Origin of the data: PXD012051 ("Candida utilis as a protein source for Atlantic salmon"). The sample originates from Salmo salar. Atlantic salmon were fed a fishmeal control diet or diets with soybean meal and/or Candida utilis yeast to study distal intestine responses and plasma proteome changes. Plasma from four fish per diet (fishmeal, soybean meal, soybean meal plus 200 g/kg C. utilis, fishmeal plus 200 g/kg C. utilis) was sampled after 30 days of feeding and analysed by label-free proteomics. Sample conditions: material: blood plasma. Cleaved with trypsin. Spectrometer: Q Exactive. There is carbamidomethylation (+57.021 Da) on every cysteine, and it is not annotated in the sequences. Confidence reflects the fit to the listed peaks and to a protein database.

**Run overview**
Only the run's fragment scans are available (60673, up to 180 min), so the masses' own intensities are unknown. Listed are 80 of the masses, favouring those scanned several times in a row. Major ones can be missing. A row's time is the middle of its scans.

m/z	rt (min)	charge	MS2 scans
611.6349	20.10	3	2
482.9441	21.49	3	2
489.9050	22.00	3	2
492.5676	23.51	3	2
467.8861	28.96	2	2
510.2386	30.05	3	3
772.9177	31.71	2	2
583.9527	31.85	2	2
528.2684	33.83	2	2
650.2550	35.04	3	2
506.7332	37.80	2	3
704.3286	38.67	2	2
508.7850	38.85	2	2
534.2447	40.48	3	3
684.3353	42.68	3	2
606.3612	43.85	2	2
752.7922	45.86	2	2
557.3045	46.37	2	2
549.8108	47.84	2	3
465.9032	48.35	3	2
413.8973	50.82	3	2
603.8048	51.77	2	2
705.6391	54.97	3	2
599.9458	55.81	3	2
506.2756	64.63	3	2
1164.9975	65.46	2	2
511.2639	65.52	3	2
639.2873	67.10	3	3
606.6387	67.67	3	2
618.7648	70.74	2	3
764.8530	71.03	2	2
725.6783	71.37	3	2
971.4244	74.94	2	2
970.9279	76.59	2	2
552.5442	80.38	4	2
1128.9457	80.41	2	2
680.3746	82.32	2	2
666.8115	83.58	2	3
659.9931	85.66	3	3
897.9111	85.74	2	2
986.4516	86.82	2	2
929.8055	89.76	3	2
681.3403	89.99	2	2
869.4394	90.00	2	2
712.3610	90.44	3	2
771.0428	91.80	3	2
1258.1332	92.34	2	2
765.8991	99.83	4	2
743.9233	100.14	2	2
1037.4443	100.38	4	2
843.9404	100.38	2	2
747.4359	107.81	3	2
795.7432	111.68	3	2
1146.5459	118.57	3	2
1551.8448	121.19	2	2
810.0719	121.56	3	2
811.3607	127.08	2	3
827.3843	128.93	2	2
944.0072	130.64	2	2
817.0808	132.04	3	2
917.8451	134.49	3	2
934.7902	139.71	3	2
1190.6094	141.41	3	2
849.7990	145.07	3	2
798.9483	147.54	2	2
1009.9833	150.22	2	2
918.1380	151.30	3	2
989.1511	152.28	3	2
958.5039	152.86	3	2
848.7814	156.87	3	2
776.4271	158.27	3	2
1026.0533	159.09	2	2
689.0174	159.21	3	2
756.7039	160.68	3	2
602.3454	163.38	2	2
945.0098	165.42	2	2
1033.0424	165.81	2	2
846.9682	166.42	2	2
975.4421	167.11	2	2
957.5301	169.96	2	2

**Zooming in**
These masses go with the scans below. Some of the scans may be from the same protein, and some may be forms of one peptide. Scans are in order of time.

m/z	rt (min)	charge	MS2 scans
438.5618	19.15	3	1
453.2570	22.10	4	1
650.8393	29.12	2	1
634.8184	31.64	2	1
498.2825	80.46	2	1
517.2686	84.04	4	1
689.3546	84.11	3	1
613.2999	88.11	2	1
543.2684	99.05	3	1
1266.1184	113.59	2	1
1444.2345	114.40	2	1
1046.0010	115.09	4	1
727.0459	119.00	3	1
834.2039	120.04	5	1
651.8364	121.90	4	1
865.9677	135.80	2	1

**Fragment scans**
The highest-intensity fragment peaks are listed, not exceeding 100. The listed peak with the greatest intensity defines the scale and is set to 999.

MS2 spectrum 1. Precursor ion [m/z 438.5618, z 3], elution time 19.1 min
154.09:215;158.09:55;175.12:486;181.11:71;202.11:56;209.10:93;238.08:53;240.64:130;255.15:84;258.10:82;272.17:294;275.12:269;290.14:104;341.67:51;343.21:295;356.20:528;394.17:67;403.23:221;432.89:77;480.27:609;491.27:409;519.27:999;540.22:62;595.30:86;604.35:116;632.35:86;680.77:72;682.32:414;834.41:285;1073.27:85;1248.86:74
Ions assigned:
  158.09 y1-NH3
  175.12 y1
  181.11 int(HA-CO)
  209.10 int(HA)
  240.64 y4++
  255.15 y2-NH3
  272.17 y2
  341.67 y6++
  343.21 y3
  356.20 b4
  432.89 p-NH3+++
  480.27 y4
  491.27 a5
  519.27 b5
  604.35 a6
  632.35 b6
  682.32 y6
  834.41 b8
Possible peptides:
1. RAAGYISDHAPR, very strong, 99%
Source protein: Complement C5 isoform X1 (c5, A0A1S3PRG9)

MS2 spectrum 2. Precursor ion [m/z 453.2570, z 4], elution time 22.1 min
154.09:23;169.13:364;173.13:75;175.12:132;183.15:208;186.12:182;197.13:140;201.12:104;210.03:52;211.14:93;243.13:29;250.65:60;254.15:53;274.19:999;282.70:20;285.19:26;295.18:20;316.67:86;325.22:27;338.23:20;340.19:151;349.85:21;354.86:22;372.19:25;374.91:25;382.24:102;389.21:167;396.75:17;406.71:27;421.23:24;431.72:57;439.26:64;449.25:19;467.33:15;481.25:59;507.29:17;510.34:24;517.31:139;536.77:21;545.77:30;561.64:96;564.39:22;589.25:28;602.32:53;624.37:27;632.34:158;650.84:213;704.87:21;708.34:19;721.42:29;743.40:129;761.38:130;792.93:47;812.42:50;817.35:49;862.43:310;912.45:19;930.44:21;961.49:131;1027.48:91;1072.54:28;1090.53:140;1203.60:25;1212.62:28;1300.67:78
Ions assigned:
  169.13 int(PV-CO)
  173.13 int(VT-CO)
  175.12 y1
  183.15 int(PI-CO)
  186.12 int(GK)
  197.13 int(PV)
  201.12 int(VT)
  211.14 int(PI)
  243.13 int(IE)
  250.65 y4-NH3++
  254.15 int(PVG)
  274.19 y2
  285.19 int(VGK)
  316.67 y5++
  325.22 b3
  340.19 int(PIE)
  372.19 y3-NH3
  382.24 b4
  389.21 y3
  421.23 y15++++
  431.72 y7++
  439.26 int(PIEV)
  481.25 y8++
  510.34 b5
  517.31 y4
  536.77 y9-H2O++
  545.77 y9++
  602.32 y10++
  632.34 y5
  650.84 y11++
  743.40 y13++
  761.38 y6
  792.93 y14++
  862.43 y7
  961.49 y8
  1090.53 y9
  1300.67 y11
Possible peptides:
1. KPVGKPIEVTEDKDVR, very strong, 99%
Source protein: Complement C5 isoform X1 (c5, A0A1S3PRG9)

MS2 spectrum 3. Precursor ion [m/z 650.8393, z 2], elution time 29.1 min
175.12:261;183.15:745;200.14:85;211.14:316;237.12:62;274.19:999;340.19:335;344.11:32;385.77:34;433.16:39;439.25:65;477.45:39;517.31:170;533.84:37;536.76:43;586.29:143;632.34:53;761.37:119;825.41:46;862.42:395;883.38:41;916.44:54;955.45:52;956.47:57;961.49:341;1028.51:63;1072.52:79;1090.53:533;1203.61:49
Relative to scan 2, the neutral mass is about 509.33 Da lighter. Recurring here: that scan's y1, y2, y4, y5, y6, y7, y8 and y9.
Ions assigned:
  175.12 y1
  183.15 a2
  211.14 b2
  274.19 y2
  340.19 b3
  439.25 b4
  517.31 y4
  536.76 y9-H2O++
  632.34 y5
  761.37 y6
  862.42 y7
  961.49 y8
  1072.52 y9-H2O
  1090.53 y9
  1203.61 y10
Possible peptides:
1. PIEVTEDKDVR, very strong, 99%
Source protein: Complement C5 isoform X1 (c5, A0A1S3PRG9)

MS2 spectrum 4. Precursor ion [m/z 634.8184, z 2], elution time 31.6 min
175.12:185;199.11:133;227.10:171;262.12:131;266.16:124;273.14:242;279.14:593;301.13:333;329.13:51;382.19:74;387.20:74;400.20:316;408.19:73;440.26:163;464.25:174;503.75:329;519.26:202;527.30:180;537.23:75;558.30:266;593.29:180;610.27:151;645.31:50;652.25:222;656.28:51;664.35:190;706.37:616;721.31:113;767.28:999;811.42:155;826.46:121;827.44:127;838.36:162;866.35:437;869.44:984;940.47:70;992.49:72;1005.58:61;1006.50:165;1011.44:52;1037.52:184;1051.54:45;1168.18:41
Ions assigned:
  175.12 y1
  382.19 b3-H2O
  400.20 b3
  464.25 y4
  503.75 y8++
  593.29 y5
  706.37 y6
  869.44 y7
  1006.50 y8
Possible peptides:
1. VYHYLETTSR, very strong, 99%
Source protein: Complement C5 isoform X1 (c5, A0A1S3PRG9)

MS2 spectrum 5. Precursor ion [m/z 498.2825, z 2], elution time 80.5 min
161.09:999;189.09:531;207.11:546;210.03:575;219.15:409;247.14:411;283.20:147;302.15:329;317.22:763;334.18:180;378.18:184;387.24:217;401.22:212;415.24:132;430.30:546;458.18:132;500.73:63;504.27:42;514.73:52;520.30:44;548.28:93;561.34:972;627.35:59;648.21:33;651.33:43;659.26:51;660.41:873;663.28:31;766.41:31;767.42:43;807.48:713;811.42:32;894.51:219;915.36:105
Ions assigned:
  161.09 a2
  189.09 b2
  219.15 int(FV-CO)
  247.14 int(FV)
  302.15 int(MIG)
  317.22 y3
  334.18 int(SFV)
  378.18 int(FVM)
  401.22 int(VMIG)
  415.24 int(MIGI)
  430.30 y4
  561.34 y5
  660.41 y6
  807.48 y7
  894.51 y8
Possible peptides:
1. TSFVMIGIK, very strong, 99%
Source protein: Complement C5 isoform X1 (c5, A0A1S3PRG9)

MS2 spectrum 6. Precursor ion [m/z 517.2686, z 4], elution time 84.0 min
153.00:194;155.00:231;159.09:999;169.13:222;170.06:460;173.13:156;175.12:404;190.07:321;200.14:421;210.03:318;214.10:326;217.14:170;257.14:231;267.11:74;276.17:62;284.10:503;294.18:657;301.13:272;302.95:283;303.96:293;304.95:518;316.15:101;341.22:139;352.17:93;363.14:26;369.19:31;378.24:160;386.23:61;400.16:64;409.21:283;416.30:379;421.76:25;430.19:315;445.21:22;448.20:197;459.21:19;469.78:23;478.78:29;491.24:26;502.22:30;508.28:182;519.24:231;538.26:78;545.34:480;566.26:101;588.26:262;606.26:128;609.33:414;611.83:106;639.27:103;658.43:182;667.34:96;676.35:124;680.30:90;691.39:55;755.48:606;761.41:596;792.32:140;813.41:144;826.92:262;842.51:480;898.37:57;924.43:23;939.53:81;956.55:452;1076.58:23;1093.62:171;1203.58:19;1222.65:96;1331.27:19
Ions assigned:
  159.09 imm W
  175.12 y1
  200.14 y3-NH3++
  267.11 int(EH)
  284.10 b2-NH3
  301.13 b2
  378.24 y6++
  416.30 y3
  421.76 y7++
  469.78 y8-H2O++
  478.78 y8++
  545.34 y4
  611.83 y10++
  658.43 y5
  667.34 y11-H2O++
  676.35 y11++
  755.48 y6
  761.41 y13++
  826.92 y14++
  842.51 y7
  939.53 y8-NH3
  956.55 y8
  1076.58 y9-NH3
  1093.62 y9
  1222.65 y10
Possible peptides:
1. WNIMGLEEHNSPLELKR, very strong, 99%
Source protein: Complement C5 isoform X1 (c5, A0A1S3PRG9)
Likely co-fragmented peptide: HFYASEGFTVDFK (3+), giving y2 294.18, y3 409.21, b3 448.20, y4 508.28, b4 519.24, y5 609.33, y7 813.41

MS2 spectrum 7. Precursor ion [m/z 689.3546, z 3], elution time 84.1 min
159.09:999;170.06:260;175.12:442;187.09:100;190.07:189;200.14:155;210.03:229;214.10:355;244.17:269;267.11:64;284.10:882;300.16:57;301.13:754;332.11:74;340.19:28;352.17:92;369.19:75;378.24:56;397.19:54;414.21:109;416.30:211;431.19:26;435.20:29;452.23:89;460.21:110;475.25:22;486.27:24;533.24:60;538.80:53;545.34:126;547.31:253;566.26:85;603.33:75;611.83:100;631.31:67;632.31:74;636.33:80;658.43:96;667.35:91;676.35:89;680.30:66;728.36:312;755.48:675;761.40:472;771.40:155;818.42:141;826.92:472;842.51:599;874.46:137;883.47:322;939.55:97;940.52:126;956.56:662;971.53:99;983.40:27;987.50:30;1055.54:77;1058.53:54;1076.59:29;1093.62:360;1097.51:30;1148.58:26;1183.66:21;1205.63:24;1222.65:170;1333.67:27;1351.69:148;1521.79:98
Same neutral mass as scan 6, in a different charge state and at about the same time. The peaks in common include that scan's y7, y8, y9, y10, y10++, y11++, y13++ and y14++.
Ions assigned:
  159.09 imm W
  175.12 y1
  200.14 y3-NH3++
  267.11 int(EH)
  284.10 b2-NH3
  300.16 int(GLE)
  301.13 b2
  340.19 int(PLE)
  378.24 y6++
  397.19 b3-NH3
  414.21 b3
  416.30 y3
  431.19 int(MGLE)
  538.80 y9-NH3++
  545.34 y4
  547.31 y9++
  611.83 y10++
  658.43 y5
  667.35 y11-H2O++
  676.35 y11++
  755.48 y6
  761.40 y13++
  818.42 y14-NH3++
  826.92 y14++
  842.51 y7
  874.46 y15-H2O++
  883.47 y15++
  956.56 y8
  1076.59 y9-NH3
  1093.62 y9
  1205.63 y10-NH3
  1222.65 y10
  1333.67 y11-H2O
  1351.69 y11
  1521.79 y13
Possible peptides:
1. WNIMGLEEHNSPLELKR, very strong, 99%
Source protein: Complement C5 isoform X1 (c5, A0A1S3PRG9)

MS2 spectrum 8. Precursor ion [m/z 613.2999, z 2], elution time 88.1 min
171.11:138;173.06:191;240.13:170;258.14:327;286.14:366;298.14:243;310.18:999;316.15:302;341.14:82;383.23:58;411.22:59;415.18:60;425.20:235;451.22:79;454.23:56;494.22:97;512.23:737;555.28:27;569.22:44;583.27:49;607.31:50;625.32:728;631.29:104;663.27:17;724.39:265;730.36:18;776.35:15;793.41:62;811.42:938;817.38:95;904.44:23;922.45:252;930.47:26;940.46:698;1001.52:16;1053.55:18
Ions assigned:
  171.11 int(GL)
  173.06 b2
  258.14 a3
  286.14 b3
  298.14 int(ESV-H2O)
  310.18 y2
  316.15 int(ESV)
  415.18 b4
  425.20 y3
  494.22 y4-H2O
  512.23 y4
  583.27 b6-H2O
  607.31 y5-H2O
  625.32 y5
  724.39 y6
  793.41 y7-H2O
  811.42 y7
  922.45 y8-H2O
  940.46 y8
  1053.55 y9
Possible peptides:
1. DGLESVISDYK, very strong, 99%
Source protein: Complement C5 isoform X1 (c5, A0A1S3PRG9)

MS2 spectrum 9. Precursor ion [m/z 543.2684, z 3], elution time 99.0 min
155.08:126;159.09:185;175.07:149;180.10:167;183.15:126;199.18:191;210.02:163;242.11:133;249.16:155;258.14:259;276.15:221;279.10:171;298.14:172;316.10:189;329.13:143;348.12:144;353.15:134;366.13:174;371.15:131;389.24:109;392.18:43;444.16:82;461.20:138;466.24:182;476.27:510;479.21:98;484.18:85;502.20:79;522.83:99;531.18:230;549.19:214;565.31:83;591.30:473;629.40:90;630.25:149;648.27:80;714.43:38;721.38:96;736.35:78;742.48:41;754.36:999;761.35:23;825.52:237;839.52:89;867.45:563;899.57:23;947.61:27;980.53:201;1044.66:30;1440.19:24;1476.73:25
Ions assigned:
  175.07 a2
  258.14 y2-H2O
  276.15 y2
  279.10 int(YD)
  316.10 b3-H2O
  348.12 int(YDS-H2O)
  366.13 int(YDS)
  389.24 y3
  392.18 int(LYD)
  444.16 b4-H2O
  476.27 y4
  479.21 int(LYDS)
  531.18 b5-H2O
  549.19 b5
  591.30 y5
  630.25 b6-H2O
  648.27 b6
  736.35 y6-H2O
  754.36 y6
  761.35 b7
  867.45 y7
  980.53 y8
Possible peptides:
1. DSMQSVILYDSLEK, very strong, 99%
Source protein: Complement C5 isoform X1 (c5, A0A1S3PRG9)

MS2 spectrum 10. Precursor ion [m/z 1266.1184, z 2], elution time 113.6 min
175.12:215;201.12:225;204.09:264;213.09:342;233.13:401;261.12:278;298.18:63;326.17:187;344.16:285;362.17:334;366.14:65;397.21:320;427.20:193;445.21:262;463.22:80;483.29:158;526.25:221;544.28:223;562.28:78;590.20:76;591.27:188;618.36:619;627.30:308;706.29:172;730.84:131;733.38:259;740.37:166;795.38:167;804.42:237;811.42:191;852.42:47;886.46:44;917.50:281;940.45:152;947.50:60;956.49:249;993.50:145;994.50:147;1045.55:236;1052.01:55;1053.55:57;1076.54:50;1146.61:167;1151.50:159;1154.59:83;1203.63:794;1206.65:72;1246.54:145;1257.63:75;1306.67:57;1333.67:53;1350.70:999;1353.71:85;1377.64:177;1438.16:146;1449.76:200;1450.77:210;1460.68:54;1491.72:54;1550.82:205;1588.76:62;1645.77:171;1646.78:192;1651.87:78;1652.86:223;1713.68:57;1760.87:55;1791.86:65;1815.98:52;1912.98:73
Ions assigned:
  397.21 y3
  526.25 y4
  627.30 y5
  706.29 b7
  730.84 b14-H2O++
  740.37 y6
  811.42 y7
  940.45 y8
  994.50 b19-H2O++
  1053.55 y9
  1154.59 y10
  1246.54 b12-H2O
  1377.64 b13
  1460.68 b14-H2O
  1791.86 b17
  1912.98 y17
Possible peptides:
1. YGGGFHSTQDTILTLEALTEYSK, strong, 90%
Source protein: Complement C5 isoform X1 (c5, A0A1S3PRG9)

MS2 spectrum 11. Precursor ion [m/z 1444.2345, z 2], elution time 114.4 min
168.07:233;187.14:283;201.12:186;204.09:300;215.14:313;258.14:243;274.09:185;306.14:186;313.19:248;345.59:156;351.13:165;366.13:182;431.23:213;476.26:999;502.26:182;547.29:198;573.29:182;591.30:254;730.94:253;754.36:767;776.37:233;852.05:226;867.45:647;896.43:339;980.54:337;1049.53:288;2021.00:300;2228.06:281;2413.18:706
Compared with scan 9, this peptide measures about 1259.67 Da heavier. Recurring here: that scan's y4, y5, y6, y7 and y8. Moved by the same mass: scan 9's b7 to 2021.00 (b19 here).
Ions assigned:
  187.14 int(LT-CO)
  201.12 int(SL)
  215.14 int(LT)
  258.14 y2-H2O
  306.14 int(AAY)
  313.19 b4
  476.26 y4
  547.29 b6
  573.29 y5-H2O
  591.30 y5
  754.36 y6
  867.45 y7
  896.43 b17-NH3++
  980.54 y8
  2021.00 b19
  2228.06 y19
Possible peptides:
1. AVAAYALTLDDRDSMQSVILYDSLEK, strong, 90%
Source protein: Complement C5 isoform X1 (c5, A0A1S3PRG9)

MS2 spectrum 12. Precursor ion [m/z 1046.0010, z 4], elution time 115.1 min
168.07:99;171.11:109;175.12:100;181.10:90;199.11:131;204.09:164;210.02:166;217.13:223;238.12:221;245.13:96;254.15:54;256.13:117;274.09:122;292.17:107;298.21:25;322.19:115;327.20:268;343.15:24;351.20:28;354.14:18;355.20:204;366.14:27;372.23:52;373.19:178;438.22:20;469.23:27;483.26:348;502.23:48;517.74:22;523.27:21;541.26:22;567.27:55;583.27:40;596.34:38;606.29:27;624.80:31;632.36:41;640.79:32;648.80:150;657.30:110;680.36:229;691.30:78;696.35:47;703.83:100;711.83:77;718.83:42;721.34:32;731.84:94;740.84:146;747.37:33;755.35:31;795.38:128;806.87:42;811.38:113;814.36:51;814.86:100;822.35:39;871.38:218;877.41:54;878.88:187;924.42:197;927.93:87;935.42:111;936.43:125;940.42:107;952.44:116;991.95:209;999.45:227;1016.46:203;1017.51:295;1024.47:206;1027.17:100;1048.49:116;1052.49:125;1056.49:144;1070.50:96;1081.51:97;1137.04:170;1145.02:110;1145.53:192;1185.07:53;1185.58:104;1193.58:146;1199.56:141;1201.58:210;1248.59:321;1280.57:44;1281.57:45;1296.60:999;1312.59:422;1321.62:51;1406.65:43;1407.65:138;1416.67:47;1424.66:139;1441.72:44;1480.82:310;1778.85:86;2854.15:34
Ions assigned:
  175.12 y1
  238.12 int(PTG-H2O)
  256.13 int(PTG)
  292.17 b2
  322.19 y2
  355.20 int(PTGV)
  373.19 int(QPF)
  483.26 int(PTGVQ)
  502.23 int(PFQE)
  517.74 y8-H2O++
  567.27 y4
  606.29 int(PPPNEA)
  648.80 y10++
  680.36 y5
  703.83 y11-H2O++
  795.38 y6
  877.41 b16-H2O++
  924.42 y7
  1052.49 y8
  1145.02 b20++
  1199.56 y9
  1201.58 b21++
  1296.60 y10
  1406.65 y11-H2O
  1407.65 y11-H2O iso1
  1424.66 y11
  1778.85 y15
Possible peptides:
1. YKPPPNEAFTDSSHTVM[Oxidation]EIQLPTGVQPFQEDLNMFR as its M+1 isotope, moderate, 75%
Source protein: Complement C5 isoform X1 (c5, A0A1S3PRG9), if the peptide is right

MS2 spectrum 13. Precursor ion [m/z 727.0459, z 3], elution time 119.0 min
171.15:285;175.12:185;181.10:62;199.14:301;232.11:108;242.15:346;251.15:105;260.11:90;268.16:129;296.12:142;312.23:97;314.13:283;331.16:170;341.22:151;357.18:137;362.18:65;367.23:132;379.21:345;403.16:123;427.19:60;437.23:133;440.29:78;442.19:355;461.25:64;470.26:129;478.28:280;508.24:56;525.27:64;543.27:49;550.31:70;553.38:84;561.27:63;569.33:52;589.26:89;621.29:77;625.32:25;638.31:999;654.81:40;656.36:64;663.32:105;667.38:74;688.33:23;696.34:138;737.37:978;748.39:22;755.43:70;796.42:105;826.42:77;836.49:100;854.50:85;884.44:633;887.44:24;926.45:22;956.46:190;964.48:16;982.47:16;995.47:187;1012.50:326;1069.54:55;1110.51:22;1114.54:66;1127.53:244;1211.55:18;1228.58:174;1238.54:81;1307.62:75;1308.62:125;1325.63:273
Ions assigned:
  171.15 a2
  175.12 y1
  199.14 b2
  232.11 int(VC-CO)
  242.15 int(LQ)
  260.11 int(VC)
  296.12 int(PTD-H2O)
  312.23 b3
  314.13 int(PTD)
  341.22 int(VLQ)
  357.18 int(QLD)
  362.18 y3-NH3
  379.21 y3
  440.29 b4
  442.19 int(PTDQ)
  461.25 y4-NH3
  470.26 int(LQLD)
  478.28 y4
  553.38 b5
  589.26 int(PTDQF)
  621.29 y5-NH3
  638.31 y5
  654.81 y11-NH3++
  663.32 y11++
  688.33 int(PTDQFV)
  737.37 y6
  755.43 b7
  836.49 b8-H2O
  854.50 b8
  884.44 y7
  995.47 y8-NH3
  1012.50 y8
  1110.51 y9-NH3
  1127.53 y9
  1211.55 y10-NH3
  1228.58 y10
  1307.62 y11-H2O
  1325.63 y11
Possible peptides:
1. VVLQLDSVPTDQFVCVGFR, very strong, 99%
Source protein: Complement C5 isoform X1 (c5, A0A1S3PRG9)

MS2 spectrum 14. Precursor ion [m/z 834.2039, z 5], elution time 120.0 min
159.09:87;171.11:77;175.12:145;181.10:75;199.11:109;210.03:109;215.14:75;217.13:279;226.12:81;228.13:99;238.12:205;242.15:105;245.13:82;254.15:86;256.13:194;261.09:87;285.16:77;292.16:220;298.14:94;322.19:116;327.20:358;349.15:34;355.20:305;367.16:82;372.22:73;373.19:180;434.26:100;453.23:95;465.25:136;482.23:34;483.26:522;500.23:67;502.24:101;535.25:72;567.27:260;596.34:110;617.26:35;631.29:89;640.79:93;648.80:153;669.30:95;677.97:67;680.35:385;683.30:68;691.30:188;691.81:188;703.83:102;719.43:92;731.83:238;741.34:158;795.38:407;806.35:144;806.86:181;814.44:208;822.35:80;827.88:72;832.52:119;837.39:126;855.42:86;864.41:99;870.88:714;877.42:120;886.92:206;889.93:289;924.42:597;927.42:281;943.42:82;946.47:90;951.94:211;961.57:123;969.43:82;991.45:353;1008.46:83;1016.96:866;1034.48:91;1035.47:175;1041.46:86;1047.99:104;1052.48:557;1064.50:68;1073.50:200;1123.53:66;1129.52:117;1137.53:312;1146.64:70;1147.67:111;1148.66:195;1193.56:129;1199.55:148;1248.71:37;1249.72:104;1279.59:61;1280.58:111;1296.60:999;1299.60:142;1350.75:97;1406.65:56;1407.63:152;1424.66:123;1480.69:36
Ions assigned:
  171.11 int(PT-CO)
  175.12 y1
  181.10 int(PT-H2O)
  199.11 int(PT)
  217.13 int(PF-CO)
  226.12 int(QP)
  228.13 int(VQ)
  238.12 int(PTG-H2O)
  242.15 int(IQ)
  245.13 int(PF)
  256.13 int(PTG)
  261.09 int(ME)
  285.16 int(GVQ)
  292.16 b2
  322.19 y2
  355.20 int(PTGV)
  373.19 int(QPF)
  453.23 y3
  483.26 int(PTGVQ)
  502.24 int(MEIQ)
  567.27 y4
  617.26 int(PFQED)
  631.29 b11++
  648.80 y10++
  680.35 y5
  703.83 y11-H2O++
  795.38 y6
  886.92 b16++
  889.93 y15++
  924.42 y7
  943.42 b17-H2O++
  946.47 y16++
  1016.96 b18++
  1034.48 y8-H2O
  1035.47 y8-H2O iso1
  1052.48 y8
  1073.50 b19++
  1129.52 b10-NH3
  1137.53 b20++
  1199.55 y9
  1296.60 y10
  1406.65 y11-H2O
  1407.63 y11-NH3
  1424.66 y11
Possible peptides:
1. YKPPPN[Deamidated]EAFTDSSHTVMEIQLPTGVQPFQEDLNMFR as its M+2 isotope, strong, 90%
Source protein: Complement C5 isoform X1 (c5, A0A1S3PRG9)

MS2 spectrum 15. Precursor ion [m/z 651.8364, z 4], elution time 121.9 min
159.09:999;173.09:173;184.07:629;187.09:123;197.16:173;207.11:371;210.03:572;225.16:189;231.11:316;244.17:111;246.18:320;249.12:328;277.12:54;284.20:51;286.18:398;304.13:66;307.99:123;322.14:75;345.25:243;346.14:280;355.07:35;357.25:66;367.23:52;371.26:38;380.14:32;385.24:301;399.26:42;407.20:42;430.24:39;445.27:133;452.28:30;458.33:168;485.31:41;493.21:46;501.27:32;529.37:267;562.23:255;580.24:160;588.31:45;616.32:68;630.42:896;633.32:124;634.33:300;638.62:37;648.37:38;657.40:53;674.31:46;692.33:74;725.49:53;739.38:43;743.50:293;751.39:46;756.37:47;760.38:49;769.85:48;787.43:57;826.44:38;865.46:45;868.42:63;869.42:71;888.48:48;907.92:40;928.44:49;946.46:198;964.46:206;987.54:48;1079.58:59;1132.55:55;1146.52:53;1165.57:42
Ions assigned:
  159.09 imm W
  246.18 y2
  249.12 a2
  277.12 b2
  284.20 int(ALV)
  286.18 int(LTA)
  304.13 int(SFS-H2O)
  322.14 int(SFS)
  345.25 y3
  346.14 b3-H2O
  385.24 int(TALV)
  399.26 int(LTAL)
  458.33 y4
  493.21 b4-H2O
  501.27 int(KDKE)
  529.37 y5
  580.24 b5-H2O
  630.42 y6
  692.33 b17+++
  725.49 y7-H2O
  743.50 y7
Possible peptides:
1. EFSFSMWKDKEASTWLTALVVK as its M+1 isotope, strong, 90%
Source protein: Complement C5 isoform X1 (c5, A0A1S3PRG9)

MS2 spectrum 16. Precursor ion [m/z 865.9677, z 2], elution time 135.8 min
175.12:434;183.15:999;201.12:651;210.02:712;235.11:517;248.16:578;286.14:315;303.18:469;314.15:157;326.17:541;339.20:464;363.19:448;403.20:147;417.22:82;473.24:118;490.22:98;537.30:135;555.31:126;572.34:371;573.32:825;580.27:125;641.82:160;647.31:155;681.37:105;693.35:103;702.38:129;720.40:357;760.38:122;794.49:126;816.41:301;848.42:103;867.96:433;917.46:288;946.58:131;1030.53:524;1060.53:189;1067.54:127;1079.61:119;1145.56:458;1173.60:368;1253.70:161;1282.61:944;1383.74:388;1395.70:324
Ions assigned:
  175.12 y1
  235.11 b2
  303.18 y2
  647.31 y5
  760.38 y6
  1060.53 y8
  1173.60 y9
  1383.74 y11
Possible peptides:
1. YALPIINWLTQDQR, very strong, 99%
Source protein: Complement C5 isoform X1 (c5, A0A1S3PRG9)

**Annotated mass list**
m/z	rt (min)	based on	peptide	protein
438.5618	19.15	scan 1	RAAGYISDHAPR	Complement C5 isoform X1 (A0A1S3PRG9)
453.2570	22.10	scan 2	KPVGKPIEVTEDKDVR	Complement C5 isoform X1 (A0A1S3PRG9)
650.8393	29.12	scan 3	PIEVTEDKDVR	Complement C5 isoform X1 (A0A1S3PRG9)
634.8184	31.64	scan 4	VYHYLETTSR	Complement C5 isoform X1 (A0A1S3PRG9)
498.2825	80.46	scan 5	TSFVMIGIK	Complement C5 isoform X1 (A0A1S3PRG9)
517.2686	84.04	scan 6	WNIMGLEEHNSPLELKR	Complement C5 isoform X1 (A0A1S3PRG9)
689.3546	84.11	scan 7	WNIMGLEEHNSPLELKR	Complement C5 isoform X1 (A0A1S3PRG9)
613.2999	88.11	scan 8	DGLESVISDYK	Complement C5 isoform X1 (A0A1S3PRG9)
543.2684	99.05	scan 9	DSMQSVILYDSLEK	Complement C5 isoform X1 (A0A1S3PRG9)
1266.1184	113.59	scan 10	YGGGFHSTQDTILTLEALTEYSK	Complement C5 isoform X1 (A0A1S3PRG9)
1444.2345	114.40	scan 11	AVAAYALTLDDRDSMQSVILYDSLEK	Complement C5 isoform X1 (A0A1S3PRG9)
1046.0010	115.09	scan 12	YKPPPNEAFTDSSHTVM[Oxidation]EIQLPTGVQPFQEDLNMFR as its M+1 isotope (uncertain)	Complement C5 isoform X1 (A0A1S3PRG9), if the peptide is right
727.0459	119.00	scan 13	VVLQLDSVPTDQFVCVGFR	Complement C5 isoform X1 (A0A1S3PRG9)
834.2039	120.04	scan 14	YKPPPN[Deamidated]EAFTDSSHTVMEIQLPTGVQPFQEDLNMFR as its M+2 isotope	Complement C5 isoform X1 (A0A1S3PRG9)
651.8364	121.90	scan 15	EFSFSMWKDKEASTWLTALVVK as its M+1 isotope	Complement C5 isoform X1 (A0A1S3PRG9)
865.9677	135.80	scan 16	YALPIINWLTQDQR	Complement C5 isoform X1 (A0A1S3PRG9)

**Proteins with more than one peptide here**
- Scans 1, 2, 3, 4, 5, 6, 7, 8, 9, 10, 11, 13, 14, 15 and 16: 14 peptides of Complement C5 isoform X1 (c5, A0A1S3PRG9). These scans cover residues 1036-1062, 1079-1100, 1158-1166, 1185-1196, 1204-1229, 1281-1317, 1348-1363, 1422-1468 and 1474-1492 of its 1692 residues. Scan 12 may belong here too.